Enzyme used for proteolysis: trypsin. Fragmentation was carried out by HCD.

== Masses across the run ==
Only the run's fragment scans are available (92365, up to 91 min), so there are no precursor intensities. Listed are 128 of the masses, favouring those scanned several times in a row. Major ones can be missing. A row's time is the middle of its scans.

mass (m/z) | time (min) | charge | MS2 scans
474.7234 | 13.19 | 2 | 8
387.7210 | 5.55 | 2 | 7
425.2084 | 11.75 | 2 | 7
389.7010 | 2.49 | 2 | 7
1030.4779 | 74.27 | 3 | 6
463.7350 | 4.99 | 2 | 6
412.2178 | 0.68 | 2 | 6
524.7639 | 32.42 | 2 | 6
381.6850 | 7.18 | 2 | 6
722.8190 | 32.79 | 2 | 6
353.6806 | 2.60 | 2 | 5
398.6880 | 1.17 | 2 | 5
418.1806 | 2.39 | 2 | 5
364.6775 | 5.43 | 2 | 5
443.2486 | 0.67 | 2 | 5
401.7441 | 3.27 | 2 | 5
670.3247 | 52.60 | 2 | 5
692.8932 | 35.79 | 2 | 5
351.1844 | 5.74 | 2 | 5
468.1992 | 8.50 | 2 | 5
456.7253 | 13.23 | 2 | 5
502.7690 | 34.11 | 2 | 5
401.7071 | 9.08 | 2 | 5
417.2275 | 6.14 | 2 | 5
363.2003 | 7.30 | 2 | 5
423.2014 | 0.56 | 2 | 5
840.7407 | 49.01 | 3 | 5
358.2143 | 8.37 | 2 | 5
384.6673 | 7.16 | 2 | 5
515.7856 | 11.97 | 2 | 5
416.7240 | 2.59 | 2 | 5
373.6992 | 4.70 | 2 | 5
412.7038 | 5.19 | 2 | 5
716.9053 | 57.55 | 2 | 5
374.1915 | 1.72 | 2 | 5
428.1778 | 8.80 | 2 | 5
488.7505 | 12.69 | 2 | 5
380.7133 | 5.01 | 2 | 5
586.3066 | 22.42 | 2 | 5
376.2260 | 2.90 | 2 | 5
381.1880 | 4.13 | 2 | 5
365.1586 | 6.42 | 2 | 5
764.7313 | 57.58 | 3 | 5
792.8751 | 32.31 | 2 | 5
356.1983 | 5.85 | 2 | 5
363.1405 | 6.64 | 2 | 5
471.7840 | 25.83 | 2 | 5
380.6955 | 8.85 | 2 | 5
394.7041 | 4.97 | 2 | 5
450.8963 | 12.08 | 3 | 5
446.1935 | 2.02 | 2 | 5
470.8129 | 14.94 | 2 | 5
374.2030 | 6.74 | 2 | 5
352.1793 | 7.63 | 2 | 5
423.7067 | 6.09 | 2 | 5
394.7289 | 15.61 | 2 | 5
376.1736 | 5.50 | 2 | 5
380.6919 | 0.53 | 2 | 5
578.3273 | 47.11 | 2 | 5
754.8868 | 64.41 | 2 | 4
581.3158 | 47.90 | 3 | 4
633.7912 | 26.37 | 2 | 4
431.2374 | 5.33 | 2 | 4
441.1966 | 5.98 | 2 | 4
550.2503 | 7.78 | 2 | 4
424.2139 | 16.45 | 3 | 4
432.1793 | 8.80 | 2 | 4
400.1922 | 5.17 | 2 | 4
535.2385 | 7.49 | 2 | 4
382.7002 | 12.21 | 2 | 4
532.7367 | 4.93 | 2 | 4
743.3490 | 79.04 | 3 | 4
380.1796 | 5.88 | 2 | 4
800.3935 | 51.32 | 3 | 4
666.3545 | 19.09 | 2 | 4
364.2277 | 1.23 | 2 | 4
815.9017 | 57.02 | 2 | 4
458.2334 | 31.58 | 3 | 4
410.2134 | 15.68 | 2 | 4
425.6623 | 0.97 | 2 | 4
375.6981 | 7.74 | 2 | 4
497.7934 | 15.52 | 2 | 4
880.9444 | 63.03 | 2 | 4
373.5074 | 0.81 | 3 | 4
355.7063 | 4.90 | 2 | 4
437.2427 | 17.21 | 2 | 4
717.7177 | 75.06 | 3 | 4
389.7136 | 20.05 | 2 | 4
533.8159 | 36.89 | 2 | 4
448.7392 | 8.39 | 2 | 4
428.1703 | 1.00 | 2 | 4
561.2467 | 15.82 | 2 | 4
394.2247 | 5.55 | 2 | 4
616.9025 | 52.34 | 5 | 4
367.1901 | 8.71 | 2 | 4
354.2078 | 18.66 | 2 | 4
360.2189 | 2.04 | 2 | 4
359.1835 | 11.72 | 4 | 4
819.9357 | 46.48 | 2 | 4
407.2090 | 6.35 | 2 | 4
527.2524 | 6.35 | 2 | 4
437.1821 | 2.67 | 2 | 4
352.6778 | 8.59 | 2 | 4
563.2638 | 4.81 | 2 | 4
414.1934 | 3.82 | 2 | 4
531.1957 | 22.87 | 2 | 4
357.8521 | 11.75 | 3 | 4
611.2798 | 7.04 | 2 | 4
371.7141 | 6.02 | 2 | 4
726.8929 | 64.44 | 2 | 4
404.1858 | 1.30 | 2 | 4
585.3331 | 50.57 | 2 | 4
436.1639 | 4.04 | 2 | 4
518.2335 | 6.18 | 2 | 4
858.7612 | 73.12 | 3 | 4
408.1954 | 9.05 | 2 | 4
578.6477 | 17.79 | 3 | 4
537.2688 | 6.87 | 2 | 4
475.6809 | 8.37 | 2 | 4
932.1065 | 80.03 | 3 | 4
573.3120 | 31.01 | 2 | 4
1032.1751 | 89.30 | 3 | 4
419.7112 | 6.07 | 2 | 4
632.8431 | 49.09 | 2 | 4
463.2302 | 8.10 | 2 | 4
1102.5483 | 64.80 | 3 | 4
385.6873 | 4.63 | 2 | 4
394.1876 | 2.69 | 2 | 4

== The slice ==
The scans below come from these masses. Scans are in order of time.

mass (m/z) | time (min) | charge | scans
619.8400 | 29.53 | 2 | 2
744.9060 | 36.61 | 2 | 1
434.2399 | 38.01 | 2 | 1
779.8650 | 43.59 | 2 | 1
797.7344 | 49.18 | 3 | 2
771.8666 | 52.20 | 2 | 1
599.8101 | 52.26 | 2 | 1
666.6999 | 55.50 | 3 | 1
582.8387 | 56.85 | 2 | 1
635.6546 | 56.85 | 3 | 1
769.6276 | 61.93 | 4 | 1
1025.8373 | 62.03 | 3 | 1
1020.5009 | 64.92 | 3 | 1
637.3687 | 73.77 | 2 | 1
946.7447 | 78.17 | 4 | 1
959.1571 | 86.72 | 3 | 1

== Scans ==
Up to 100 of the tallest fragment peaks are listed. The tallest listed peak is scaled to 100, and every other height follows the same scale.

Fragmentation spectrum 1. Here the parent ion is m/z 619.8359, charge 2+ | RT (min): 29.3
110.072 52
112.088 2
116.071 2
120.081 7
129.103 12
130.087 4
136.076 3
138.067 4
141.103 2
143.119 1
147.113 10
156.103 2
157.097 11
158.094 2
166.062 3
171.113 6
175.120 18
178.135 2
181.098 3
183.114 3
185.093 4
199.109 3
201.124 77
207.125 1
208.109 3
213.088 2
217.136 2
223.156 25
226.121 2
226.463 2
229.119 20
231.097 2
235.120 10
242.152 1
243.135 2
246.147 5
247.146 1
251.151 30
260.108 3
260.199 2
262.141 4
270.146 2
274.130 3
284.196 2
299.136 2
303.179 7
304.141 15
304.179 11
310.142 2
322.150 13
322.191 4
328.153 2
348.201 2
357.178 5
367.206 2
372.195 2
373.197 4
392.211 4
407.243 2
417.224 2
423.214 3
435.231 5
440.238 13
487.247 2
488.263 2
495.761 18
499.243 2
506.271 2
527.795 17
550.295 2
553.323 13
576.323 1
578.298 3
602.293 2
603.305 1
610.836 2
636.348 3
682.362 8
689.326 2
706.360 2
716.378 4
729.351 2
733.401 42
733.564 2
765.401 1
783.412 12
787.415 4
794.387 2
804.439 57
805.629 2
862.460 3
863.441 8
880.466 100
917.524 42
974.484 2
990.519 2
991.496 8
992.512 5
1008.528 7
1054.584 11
Top hit: SPHLAPNSFLR (strong)
Peak assignments: immonium H (110.072), immonium R-17 (112.088), immonium F (120.081), a2 (157.097), y1-17 (158.094), y1 (175.120), b2 (185.093), int. PNS (299.136), b3-18 (304.141), b3 (322.150), int. HLA (322.191), y6^2+ (367.206), b4-18 (417.224), b5-18 (488.263), b5 (506.271), y9^2+ (527.795), y10^2+ (576.323), precursor-18^2+ (610.836), y5 (636.348), y6-17 (716.378), y6 (733.401), y7-17 (787.415), y7 (804.439), y8 (917.524), y9 (1054.584)

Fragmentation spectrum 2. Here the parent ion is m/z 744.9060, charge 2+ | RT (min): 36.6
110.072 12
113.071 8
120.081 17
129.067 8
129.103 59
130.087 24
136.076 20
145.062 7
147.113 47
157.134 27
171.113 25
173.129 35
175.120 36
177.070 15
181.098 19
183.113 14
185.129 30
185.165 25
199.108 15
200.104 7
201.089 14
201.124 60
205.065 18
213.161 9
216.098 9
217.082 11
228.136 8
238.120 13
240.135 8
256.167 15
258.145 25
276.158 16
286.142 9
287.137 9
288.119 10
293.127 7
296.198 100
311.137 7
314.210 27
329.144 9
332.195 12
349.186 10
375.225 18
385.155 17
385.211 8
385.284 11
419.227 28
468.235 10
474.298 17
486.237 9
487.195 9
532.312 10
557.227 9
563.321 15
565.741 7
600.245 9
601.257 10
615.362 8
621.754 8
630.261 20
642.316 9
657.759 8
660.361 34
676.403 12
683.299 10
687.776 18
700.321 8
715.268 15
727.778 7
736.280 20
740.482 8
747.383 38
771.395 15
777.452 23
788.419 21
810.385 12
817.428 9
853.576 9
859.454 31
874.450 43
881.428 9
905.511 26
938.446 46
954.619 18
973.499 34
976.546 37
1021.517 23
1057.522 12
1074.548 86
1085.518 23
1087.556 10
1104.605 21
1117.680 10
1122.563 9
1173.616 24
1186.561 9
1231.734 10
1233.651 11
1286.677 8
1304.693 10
Top hit: ALAEQAQTLTLSSR (very strong)
Peak assignments: a2 (157.134), y1 (175.120), b2 (185.129), b3 (256.167), y3 (349.186), b4 (385.211), y5 (563.321), y6 (676.403), y7 (777.452), y8 (905.511), y9 (976.546), y10 (1104.605), y11 (1233.651), y12-18 (1286.677), y12 (1304.693)
Likely also present: LSLVTNAQGEVVEK, 2+, precursor 743.91. Ions: y1 (147.113), b2 (201.124), y2 (276.158), b3 (314.210), y3 (375.225), y4 (474.298), y6 (660.361), y7 (788.419), y8 (859.454), y9 (973.499), y10 (1074.548), y11 (1173.616)

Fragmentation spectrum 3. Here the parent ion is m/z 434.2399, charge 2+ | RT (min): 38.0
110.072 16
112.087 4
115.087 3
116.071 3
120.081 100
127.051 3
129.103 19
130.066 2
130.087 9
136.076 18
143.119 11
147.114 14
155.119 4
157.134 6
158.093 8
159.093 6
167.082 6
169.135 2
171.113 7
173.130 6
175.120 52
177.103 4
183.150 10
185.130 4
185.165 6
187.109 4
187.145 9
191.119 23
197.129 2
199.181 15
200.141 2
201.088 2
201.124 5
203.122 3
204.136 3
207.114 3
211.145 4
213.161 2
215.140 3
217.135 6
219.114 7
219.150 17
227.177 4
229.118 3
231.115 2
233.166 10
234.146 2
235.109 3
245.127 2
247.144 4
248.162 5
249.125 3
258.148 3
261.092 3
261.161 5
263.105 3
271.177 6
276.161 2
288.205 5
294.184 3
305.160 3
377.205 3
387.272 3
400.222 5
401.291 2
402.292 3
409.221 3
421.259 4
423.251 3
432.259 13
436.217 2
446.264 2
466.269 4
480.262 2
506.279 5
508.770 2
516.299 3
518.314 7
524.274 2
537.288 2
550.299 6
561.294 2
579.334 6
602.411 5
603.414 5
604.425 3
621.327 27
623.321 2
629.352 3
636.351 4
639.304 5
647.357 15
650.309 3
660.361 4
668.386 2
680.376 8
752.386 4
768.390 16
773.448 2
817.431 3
Top hit: VFAEVFR (strong)
Peak assignments: immonium R-17 (112.087), immonium F (120.081), y1-17 (158.093), y1 (175.120), a2 (219.150), b2 (247.144), y2-17 (305.160), y3 (421.259), y4 (550.299), y5 (621.327), y6 (768.390)

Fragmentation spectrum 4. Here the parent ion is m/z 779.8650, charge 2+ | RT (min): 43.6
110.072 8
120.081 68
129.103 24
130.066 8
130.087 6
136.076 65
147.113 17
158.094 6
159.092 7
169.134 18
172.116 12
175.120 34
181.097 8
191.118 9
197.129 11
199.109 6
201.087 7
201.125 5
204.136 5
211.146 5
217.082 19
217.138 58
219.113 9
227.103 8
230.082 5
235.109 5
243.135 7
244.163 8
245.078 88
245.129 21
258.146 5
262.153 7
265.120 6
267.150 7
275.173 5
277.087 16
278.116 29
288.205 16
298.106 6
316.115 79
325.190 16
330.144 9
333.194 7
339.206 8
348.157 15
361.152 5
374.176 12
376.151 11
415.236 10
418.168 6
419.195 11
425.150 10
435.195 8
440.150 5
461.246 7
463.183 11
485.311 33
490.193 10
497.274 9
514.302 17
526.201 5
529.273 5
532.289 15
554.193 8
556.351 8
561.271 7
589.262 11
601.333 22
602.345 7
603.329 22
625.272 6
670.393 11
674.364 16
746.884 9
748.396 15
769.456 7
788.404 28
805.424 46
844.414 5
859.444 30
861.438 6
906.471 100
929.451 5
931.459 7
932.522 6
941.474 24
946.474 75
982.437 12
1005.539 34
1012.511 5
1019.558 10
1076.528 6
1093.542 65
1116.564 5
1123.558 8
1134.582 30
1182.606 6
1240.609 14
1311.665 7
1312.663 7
Top hit: GGYM(+15.99)EVTGFSPEIR (very strong)
Peak assignments: immonium F (120.081), immonium Y (136.076), y1-17 (158.094), y1 (175.120), int. VTG (258.146), b3 (278.116), y2 (288.205), b4-64 (361.152), b4 (425.150), int. YM(+15.99)E (440.150), b5-64 (490.193), y4-17 (497.274), y4 (514.302), a5 (526.201), b5 (554.193), b6-64 (589.262), y5 (601.333), y6 (748.396), y7-17 (788.404), y7 (805.424), y8 (906.471), y9 (1005.539), y10-18 (1116.564), y10 (1134.582)

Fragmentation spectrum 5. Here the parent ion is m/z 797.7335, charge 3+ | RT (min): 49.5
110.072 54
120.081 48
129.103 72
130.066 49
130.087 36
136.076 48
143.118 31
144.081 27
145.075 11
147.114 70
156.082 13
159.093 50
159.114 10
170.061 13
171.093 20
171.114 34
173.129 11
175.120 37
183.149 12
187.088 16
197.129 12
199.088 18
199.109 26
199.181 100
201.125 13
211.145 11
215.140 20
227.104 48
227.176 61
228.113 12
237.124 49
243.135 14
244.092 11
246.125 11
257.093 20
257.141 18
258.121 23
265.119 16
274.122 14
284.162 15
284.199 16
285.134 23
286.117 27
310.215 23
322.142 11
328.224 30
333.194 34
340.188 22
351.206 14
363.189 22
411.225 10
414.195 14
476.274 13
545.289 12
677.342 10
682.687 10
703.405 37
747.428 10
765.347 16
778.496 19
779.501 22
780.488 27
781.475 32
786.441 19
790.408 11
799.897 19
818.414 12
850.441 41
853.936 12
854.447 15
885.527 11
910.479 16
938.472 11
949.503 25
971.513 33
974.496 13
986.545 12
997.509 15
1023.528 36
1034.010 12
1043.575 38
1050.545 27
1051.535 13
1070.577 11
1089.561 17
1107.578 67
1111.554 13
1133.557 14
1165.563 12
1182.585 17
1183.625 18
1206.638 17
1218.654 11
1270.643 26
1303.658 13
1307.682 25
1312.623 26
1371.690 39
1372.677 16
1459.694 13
Top hit: none found

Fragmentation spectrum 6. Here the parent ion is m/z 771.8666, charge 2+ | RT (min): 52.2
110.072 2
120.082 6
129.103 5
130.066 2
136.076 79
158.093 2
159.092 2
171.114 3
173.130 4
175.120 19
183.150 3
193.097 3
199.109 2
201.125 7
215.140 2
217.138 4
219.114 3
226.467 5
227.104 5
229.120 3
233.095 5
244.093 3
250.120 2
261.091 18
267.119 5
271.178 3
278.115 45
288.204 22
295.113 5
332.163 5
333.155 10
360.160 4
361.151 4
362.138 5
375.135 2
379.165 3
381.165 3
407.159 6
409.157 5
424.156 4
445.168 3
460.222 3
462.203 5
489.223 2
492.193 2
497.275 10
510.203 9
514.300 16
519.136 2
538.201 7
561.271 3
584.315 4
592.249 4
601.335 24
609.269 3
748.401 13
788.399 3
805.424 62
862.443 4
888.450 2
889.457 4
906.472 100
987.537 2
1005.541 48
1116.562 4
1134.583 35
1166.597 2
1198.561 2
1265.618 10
Relative to scan 4, this peptide measures about 16.00 Da lighter. Shared peaks include scan 4's y2, y4, y5, y6, y7, y8, y9 and y10. Moved by the same mass: scan 4's b4 to 409.157, b5 to 538.201.
Top hit: GGYMEVTGFSPEIR (very strong)
Peak assignments: immonium F (120.082), immonium Y (136.076), y1-17 (158.093), int. VT-28 (173.130), y1 (175.120), int. PE-28 (199.109), int. VT (201.125), int. PE (227.104), int. EV (229.120), int. ME-28 (233.095), a3 (250.120), int. ME (261.091), int. YM-28 (267.119), y2-17 (271.178), b3 (278.115), y2 (288.204), int. YM (295.113), int. FSP (332.163), int. MEV (360.160), b4 (409.157), int. YME (424.156), y4-17 (497.275), a5 (510.203), y4 (514.300), b5 (538.201), y5 (601.335), y6 (748.401), y7-17 (788.399), y7 (805.424), y8 (906.472), y9-18 (987.537), y9 (1005.541), y10 (1134.583), y11 (1265.618)

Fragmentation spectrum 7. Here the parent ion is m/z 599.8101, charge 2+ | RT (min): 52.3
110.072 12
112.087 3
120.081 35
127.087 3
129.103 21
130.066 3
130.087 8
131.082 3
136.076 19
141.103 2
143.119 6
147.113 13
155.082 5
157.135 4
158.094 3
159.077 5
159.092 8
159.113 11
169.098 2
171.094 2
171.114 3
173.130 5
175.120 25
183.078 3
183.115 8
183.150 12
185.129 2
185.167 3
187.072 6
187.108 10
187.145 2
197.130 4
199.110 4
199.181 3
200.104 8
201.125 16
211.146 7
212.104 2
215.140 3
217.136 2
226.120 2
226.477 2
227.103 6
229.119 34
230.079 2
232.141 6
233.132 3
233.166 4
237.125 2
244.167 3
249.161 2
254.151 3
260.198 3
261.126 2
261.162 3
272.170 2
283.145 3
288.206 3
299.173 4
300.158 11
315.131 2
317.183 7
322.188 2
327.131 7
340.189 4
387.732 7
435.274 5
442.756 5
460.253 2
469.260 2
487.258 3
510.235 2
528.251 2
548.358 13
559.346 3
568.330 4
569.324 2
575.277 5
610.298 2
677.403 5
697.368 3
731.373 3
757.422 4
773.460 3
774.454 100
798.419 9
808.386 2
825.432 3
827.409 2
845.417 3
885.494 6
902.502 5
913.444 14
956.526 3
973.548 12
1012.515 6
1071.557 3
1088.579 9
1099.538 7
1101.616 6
Top hit: VSVDTEVFFR (very strong)
Peak assignments: immonium R-17 (112.087), immonium F (120.081), y1-17 (158.094), a2 (159.113), b2-18 (169.098), y1 (175.120), b2 (187.108), y2 (322.188), y3 (469.260), y4 (568.330), y5 (697.368), y6 (798.419), y7 (913.444), y8 (1012.515), y9 (1099.538)

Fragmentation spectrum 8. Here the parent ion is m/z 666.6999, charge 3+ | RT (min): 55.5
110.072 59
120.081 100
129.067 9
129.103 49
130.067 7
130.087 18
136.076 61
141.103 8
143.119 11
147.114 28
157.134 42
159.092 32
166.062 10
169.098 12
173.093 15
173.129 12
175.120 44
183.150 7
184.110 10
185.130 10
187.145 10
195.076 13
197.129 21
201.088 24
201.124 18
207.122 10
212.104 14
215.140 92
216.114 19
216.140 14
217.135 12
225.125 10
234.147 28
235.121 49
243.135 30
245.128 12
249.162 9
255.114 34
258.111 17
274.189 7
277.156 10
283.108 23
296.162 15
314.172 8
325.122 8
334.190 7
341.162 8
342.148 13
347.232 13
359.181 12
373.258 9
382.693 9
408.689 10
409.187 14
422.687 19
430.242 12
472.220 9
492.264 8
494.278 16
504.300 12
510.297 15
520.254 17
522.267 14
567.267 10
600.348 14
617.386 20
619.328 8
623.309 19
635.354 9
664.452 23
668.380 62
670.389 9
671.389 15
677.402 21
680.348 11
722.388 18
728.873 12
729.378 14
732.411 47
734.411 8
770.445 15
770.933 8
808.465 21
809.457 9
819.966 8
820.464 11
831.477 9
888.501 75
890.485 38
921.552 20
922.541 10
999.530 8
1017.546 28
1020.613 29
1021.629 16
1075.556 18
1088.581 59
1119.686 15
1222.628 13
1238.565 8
Top hit: NPFVGEPHVVLGQIYLSK via the M+1 peak (strong)
Peak assignments: immonium H (110.072), immonium F (120.081), y1-18 (129.103), y1-17 (130.087), immonium Y (136.076), y1 (147.114), a2 (184.110), b2-17 (195.076), b2 (212.104), y2-18 (216.140), y2 (234.147), int. PHV (334.190), b3-18 (341.162), b3-17 (342.148), y3 (347.232), b3 (359.181), y4 (510.297), y12^2+ (677.402), y6-17 (734.411), y14^2+ (770.445), y7 (808.465), y15^2+ (819.966), y15^2+ iso1 (820.464), y8 (921.552), y9 (1020.613), y10 (1119.686)

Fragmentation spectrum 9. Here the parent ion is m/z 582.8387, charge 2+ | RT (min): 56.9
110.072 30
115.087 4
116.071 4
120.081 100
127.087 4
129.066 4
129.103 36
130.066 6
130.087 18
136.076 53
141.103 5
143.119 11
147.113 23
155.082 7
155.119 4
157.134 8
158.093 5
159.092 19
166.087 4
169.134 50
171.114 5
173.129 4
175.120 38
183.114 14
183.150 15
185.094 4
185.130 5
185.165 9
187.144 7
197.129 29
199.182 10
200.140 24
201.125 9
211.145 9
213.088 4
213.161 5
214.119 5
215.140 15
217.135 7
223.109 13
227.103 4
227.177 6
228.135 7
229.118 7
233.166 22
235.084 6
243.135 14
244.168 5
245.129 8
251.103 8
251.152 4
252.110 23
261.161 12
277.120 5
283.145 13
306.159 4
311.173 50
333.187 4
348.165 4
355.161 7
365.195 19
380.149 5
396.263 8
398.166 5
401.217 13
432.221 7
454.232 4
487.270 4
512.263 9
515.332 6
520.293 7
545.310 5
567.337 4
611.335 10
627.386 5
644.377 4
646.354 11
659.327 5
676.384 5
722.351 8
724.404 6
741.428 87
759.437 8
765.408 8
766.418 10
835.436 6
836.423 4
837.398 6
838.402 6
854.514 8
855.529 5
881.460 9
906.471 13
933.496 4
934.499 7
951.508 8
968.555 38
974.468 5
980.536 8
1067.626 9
Top hit: PVNIPEQVLR (very strong)
Peak assignments: y1-17 (158.093), a2 (169.134), y1 (175.120), b2 (197.129), b3 (311.173), int. PEQ (355.161), int. NIPE (454.232), y4 (515.332), y5 (644.377), y6-17 (724.404), y6 (741.428), y7 (854.514), y8 (968.555), y9 (1067.626)

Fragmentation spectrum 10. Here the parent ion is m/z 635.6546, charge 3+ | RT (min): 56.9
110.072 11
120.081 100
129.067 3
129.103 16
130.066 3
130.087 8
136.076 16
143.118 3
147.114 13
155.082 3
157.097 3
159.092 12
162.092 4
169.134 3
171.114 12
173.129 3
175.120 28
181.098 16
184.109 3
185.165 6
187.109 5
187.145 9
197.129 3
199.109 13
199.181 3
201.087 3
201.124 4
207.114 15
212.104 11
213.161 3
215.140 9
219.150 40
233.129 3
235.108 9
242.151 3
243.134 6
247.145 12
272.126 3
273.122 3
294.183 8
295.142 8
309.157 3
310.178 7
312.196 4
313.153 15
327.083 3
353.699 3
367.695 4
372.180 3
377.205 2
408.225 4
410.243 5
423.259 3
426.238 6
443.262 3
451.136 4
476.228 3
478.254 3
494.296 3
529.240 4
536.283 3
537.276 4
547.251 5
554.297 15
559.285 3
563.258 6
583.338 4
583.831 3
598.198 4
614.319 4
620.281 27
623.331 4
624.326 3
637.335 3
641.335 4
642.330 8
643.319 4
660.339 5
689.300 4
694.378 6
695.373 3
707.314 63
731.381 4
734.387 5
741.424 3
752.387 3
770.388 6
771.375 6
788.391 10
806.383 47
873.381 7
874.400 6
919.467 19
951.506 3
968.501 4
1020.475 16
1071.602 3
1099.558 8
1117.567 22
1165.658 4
Top hit: FSPNTLQPTIVSGSWDR (very strong)
Peak assignments: immonium F (120.081), immonium W (159.092), int. PT-28 (171.114), y1 (175.120), int. PT-18 (181.098), int. PN-28 (184.109), int. IV-28 (185.165), int. VS (187.109), int. TL-28 (187.145), int. TL-18 (197.129), int. PT (199.109), a2 (207.114), int. PN (212.104), int. IV (213.161), int. TL (215.140), b2 (235.108), int. LQ (242.151), y2-17 (273.122), int. PNT-18 (295.142), int. PNT (313.153), int. PNTL (426.238), y3 (476.228), b5-18 (529.240), b5 (547.251), int. PNTLQ (554.297), y10^2+ (559.285), y4 (563.258), y11-18^2+ (614.319), y5 (620.281), b6-18 (642.330), b6-17 (643.319), b6 (660.339), y6-18 (689.300), y6 (707.314), b7-18 (770.388), b7-17 (771.375), b7 (788.391), y7 (806.383), y8 (919.467), y10 (1117.567)

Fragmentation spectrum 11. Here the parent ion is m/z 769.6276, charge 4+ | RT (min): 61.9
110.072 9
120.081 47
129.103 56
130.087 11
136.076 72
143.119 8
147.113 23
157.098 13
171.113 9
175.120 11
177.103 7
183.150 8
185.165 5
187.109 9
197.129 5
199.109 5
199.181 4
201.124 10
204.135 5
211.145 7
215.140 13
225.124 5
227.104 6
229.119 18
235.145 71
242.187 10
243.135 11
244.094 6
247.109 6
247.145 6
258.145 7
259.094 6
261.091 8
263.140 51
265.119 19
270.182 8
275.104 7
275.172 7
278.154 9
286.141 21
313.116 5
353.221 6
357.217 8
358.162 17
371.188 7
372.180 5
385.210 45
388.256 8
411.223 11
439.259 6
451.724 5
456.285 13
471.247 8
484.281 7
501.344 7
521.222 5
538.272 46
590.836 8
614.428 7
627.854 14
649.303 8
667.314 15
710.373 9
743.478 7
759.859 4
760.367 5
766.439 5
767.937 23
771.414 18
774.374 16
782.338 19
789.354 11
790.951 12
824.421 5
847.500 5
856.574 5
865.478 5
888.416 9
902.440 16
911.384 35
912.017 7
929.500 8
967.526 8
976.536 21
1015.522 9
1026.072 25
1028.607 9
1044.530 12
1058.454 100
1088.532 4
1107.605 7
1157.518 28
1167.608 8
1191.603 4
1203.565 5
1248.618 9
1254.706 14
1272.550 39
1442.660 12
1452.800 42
Top hit: KGHSYSEIINESVIESVDSLNPFM(+15.99)HAR (strong)
Peak assignments: immonium H (110.072), immonium F (120.081), immonium Y (136.076), y1 (175.120), b8^2+ (451.724), y6-64 (710.373), y13^2+ (759.859), y13^2+ iso1 (760.367), y6 (774.374), b7 (789.354), y7-64 (824.421), y7 (888.416), b8 (902.440), b9 (1015.522), y9 (1088.532), y10 (1203.565)

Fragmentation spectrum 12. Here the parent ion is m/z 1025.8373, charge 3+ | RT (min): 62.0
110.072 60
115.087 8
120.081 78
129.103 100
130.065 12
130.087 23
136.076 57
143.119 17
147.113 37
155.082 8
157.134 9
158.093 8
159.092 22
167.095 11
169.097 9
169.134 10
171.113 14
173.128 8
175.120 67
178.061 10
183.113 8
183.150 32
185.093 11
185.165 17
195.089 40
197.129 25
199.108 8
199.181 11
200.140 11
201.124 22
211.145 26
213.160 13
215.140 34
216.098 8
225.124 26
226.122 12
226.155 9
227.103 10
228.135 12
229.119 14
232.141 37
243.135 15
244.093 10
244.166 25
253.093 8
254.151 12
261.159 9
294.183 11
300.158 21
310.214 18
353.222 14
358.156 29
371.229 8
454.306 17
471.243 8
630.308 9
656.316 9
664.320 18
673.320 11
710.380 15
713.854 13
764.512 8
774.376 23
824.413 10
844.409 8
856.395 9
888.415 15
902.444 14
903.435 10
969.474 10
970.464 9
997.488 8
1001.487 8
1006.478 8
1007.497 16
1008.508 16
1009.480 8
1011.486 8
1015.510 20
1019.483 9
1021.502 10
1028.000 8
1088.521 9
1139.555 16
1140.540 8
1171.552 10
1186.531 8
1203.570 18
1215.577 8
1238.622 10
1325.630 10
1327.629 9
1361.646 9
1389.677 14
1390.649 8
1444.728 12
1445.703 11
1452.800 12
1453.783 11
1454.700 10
Same neutral mass as scan 11, in a different charge state and at about the same time. Shared peaks include that scan's b8, b9, y1, y6, y7, y9 and y10.
Top hit: KGHSYSEIINESVIESVDSLNPFM(+15.99)HAR (strong)
Peak assignments: immonium H (110.072), immonium F (120.081), immonium Y (136.076), y1-17 (158.093), b2-17 (169.097), y1 (175.120), b12-18^2+ (664.320), b12^2+ (673.320), y6-64 (710.380), b13-18^2+ (713.854), y6 (774.376), y7 (888.415), b8 (902.444), y8 (1001.487), b9 (1015.510), y9 (1088.521), y10-17 (1186.531), y10 (1203.570), b12-18 (1327.629), y12 (1389.677), b13 (1444.728), y25^2+ (1445.703)

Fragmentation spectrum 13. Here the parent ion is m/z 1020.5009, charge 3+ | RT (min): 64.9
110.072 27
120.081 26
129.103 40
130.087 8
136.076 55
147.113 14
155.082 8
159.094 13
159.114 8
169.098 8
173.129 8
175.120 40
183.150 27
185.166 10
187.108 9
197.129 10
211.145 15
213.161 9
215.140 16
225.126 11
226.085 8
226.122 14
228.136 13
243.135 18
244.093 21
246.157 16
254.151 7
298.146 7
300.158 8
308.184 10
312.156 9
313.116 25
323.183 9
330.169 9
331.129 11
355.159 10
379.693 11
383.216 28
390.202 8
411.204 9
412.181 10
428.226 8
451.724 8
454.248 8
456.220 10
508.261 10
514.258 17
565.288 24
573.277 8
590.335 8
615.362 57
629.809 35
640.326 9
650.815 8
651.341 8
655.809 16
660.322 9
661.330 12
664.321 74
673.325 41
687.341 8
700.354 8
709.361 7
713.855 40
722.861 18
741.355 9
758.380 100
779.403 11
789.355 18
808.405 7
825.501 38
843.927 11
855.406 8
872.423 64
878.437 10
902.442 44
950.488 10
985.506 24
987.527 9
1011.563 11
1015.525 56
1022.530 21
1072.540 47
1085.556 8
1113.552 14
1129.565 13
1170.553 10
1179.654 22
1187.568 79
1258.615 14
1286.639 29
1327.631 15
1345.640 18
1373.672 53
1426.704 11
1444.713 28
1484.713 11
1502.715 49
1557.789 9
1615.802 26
Relative to scan 11, the neutral mass is about 16.00 Da lighter. The peaks in common include scan 11's b7, b8, b8^2+, b9 and y1. Shifted by that mass: that scan's y6 to 758.380, y7 to 872.423, y9 to 1072.540, y10 to 1187.568.
Top hit: KGHSYSEIINESVIESVDSLNPFMHAR (very strong)
Peak assignments: immonium H (110.072), immonium F (120.081), immonium Y (136.076), int. SV-28 (159.114), b2-17 (169.098), y1 (175.120), int. VI-28 (185.166), int. SV (187.108), int. VI (213.161), int. EI-28 (215.140), int. EI-18 (225.126), int. NE-18 (226.085), int. IN (228.136), int. EI (243.135), int. NE (244.093), y2 (246.157), int. SEI-18 (312.156), int. NES-18 (313.116), b3 (323.183), int. SEI (330.169), int. NES (331.129), y6^2+ (379.693), y3 (383.216), b8^2+ (451.724), b9^2+ (508.261), y4 (514.258), b10^2+ (565.288), b5 (573.277), b11^2+ (629.809), y5 (661.330), b12-18^2+ (664.321), b12^2+ (673.325), y12^2+ (687.341), b13-18^2+ (713.855), b13^2+ (722.861), y6-17 (741.355), y6 (758.380), b14^2+ (779.403), b7 (789.355), y14^2+ (808.405), b15^2+ (843.927), y7 (872.423), b16-18^2+ (878.437), b8 (902.442), y8 (985.506), a9 (987.527), b9 (1015.525), y9 (1072.540), b10 (1129.565), y10 (1187.568), b11 (1258.615), y11 (1286.639), b12-18 (1327.631), b12 (1345.640), y12 (1373.672), b13-18 (1426.704), b13 (1444.713), y13-18 (1484.713), y13 (1502.715), b14 (1557.789), y14 (1615.802)

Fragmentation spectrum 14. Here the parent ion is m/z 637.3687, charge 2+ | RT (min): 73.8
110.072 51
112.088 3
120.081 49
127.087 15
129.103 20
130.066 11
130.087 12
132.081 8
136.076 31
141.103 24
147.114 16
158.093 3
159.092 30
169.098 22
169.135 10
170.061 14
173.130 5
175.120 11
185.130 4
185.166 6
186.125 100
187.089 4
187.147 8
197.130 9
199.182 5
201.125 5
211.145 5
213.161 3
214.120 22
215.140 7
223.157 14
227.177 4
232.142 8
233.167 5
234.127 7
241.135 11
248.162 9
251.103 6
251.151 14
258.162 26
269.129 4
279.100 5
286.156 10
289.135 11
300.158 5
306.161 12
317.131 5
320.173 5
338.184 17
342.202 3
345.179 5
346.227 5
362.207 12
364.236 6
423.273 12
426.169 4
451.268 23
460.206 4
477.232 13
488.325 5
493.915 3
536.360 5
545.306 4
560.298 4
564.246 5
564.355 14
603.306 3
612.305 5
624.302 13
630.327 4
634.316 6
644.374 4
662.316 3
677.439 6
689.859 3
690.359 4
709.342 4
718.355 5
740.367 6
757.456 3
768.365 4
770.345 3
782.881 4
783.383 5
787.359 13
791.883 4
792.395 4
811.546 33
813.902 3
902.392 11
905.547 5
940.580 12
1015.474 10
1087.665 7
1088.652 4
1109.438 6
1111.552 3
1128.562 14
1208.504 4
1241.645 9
Top hit: WFEPLILISR (very strong)
Peak assignments: immonium R-17 (112.088), immonium F (120.081), y1-17 (158.093), immonium W (159.092), y1 (175.120), a2 (306.161), y4 (488.325), y7 (811.546), y8 (940.580), y9 (1087.665)

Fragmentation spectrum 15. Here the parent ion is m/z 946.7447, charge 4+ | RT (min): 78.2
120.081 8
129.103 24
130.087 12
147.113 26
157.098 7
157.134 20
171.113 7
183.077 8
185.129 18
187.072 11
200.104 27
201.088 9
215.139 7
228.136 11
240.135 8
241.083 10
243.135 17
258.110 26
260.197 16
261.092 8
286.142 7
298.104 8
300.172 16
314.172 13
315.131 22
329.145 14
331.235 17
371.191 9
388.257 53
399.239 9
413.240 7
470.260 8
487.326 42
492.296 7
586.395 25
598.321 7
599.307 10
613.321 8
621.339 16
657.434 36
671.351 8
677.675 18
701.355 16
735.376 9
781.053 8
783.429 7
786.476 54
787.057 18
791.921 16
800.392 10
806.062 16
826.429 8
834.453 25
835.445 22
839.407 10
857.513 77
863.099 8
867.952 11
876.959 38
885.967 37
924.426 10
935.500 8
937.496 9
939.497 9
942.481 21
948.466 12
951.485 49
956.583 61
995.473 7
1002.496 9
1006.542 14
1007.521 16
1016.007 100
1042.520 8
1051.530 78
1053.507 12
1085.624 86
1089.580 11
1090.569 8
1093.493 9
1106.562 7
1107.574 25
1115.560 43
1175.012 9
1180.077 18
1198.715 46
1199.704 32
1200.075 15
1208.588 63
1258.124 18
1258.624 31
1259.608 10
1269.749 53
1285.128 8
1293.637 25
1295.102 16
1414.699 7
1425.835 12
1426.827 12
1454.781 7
Top hit: LIQHENVTATPHLGASTMEAQEGVAIEVAEAVVGALK (very strong)
Peak assignments: y1-18 (129.103), y1-17 (130.087), y1 (147.113), int. GV (157.098), int. AI-28 (157.134), int. LG (171.113), int. EA-18 (183.077), int. AI (185.129), int. EG (187.072), int. AQ (200.104), int. EA (201.088), int. IE-28 (215.139), int. GVA (228.136), int. IE (243.135), int. QE (258.110), y2 (260.197), int. ME (261.092), int. EGV (286.142), int. AIE (314.172), int. QEG (315.131), int. EAQ (329.145), y3 (331.235), y4 (388.257), int. VAIE (413.240), y5 (487.326), b4 (492.296), y6 (586.395), b5 (621.339), y7 (657.434), b12^2+ (671.351), b19^3+ (677.675), b20^3+ (701.355), b6 (735.376), y8 (786.476), b22^3+ (787.057), b15^2+ (791.921), b23^3+ (806.062), b16-18^2+ (826.429), b7 (834.453), b16^2+ (835.445), y9 (857.513), b17-18^2+ (876.959), b17^2+ (885.967), b8 (935.500), b18^2+ (951.485), y10 (956.583), b9 (1006.542), b19^2+ (1016.007), b20-18^2+ (1042.520), b20^2+ (1051.530), y11 (1085.624), b10-18 (1089.580), b10-17 (1090.569), b21-18^2+ (1106.562), b10 (1107.574), b21^2+ (1115.560), b22^2+ (1180.077), y12 (1198.715), b23-17^2+ (1200.075), b23^2+ (1208.588), b24^2+ (1258.124), b24^2+ iso1 (1258.624), y13 (1269.749), b25-17^2+ (1285.128), b25^2+ (1293.637), b27^2+ (1414.699), y15 (1425.835), y15 iso1 (1426.827), b13 (1454.781)

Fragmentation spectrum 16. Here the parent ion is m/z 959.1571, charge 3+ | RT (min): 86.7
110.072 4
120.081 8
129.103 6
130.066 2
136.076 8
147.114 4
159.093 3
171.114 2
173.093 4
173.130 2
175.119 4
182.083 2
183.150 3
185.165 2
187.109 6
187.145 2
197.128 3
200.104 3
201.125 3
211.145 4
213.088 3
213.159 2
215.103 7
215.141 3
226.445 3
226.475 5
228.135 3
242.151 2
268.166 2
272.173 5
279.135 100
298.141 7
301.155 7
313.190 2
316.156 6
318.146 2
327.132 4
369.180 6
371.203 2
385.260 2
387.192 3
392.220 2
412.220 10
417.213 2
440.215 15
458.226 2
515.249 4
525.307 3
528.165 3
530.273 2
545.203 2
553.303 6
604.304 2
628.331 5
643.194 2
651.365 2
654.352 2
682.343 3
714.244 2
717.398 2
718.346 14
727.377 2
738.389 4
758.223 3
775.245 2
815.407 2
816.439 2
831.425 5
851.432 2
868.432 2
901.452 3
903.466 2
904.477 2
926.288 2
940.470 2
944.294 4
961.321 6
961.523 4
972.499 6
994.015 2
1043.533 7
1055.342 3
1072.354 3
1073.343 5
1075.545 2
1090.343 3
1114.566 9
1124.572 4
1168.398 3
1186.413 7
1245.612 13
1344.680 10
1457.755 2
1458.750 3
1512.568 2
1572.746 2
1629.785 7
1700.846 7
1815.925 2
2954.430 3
Top hit: DVTAQIVYATIAGDIVMAAAYSHELPR (very strong)
Peak assignments: immonium H (110.072), immonium Y (136.076), y1 (175.119), a2 (187.109), b2 (215.103), int. IAG (242.151), y2 (272.173), b3-18 (298.141), int. AQI (313.190), b3 (316.156), b4-18 (369.180), y3 (385.260), b4 (387.192), b5 (515.249), b6 (628.331), y5 (651.365), y6 (738.389), y15^2+ (815.407), y7 (901.452), y8 (972.499), y9 (1043.533), y10 (1114.566), y21^2+ (1124.572), y11 (1245.612), y12 (1344.680), y13 (1457.755), y13 iso1 (1458.750), y15 (1629.785), y16 (1700.846), b18-17 (1815.925)

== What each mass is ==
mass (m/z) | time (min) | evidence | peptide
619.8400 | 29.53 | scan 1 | SPHLAPNSFLR
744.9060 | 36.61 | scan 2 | ALAEQAQTLTLSSR
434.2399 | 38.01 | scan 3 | VFAEVFR
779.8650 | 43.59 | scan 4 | GGYM(+15.99)EVTGFSPEIR
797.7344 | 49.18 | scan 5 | not assigned
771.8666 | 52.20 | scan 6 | GGYMEVTGFSPEIR
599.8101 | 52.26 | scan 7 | VSVDTEVFFR
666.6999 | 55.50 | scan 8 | NPFVGEPHVVLGQIYLSK via the M+1 peak
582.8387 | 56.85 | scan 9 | PVNIPEQVLR
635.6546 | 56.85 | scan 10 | FSPNTLQPTIVSGSWDR
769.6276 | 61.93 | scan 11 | KGHSYSEIINESVIESVDSLNPFM(+15.99)HAR
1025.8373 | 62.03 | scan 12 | KGHSYSEIINESVIESVDSLNPFM(+15.99)HAR
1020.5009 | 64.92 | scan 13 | KGHSYSEIINESVIESVDSLNPFMHAR
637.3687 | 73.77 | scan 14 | WFEPLILISR
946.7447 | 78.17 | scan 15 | LIQHENVTATPHLGASTMEAQEGVAIEVAEAVVGALK
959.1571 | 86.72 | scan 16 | DVTAQIVYATIAGDIVMAAAYSHELPR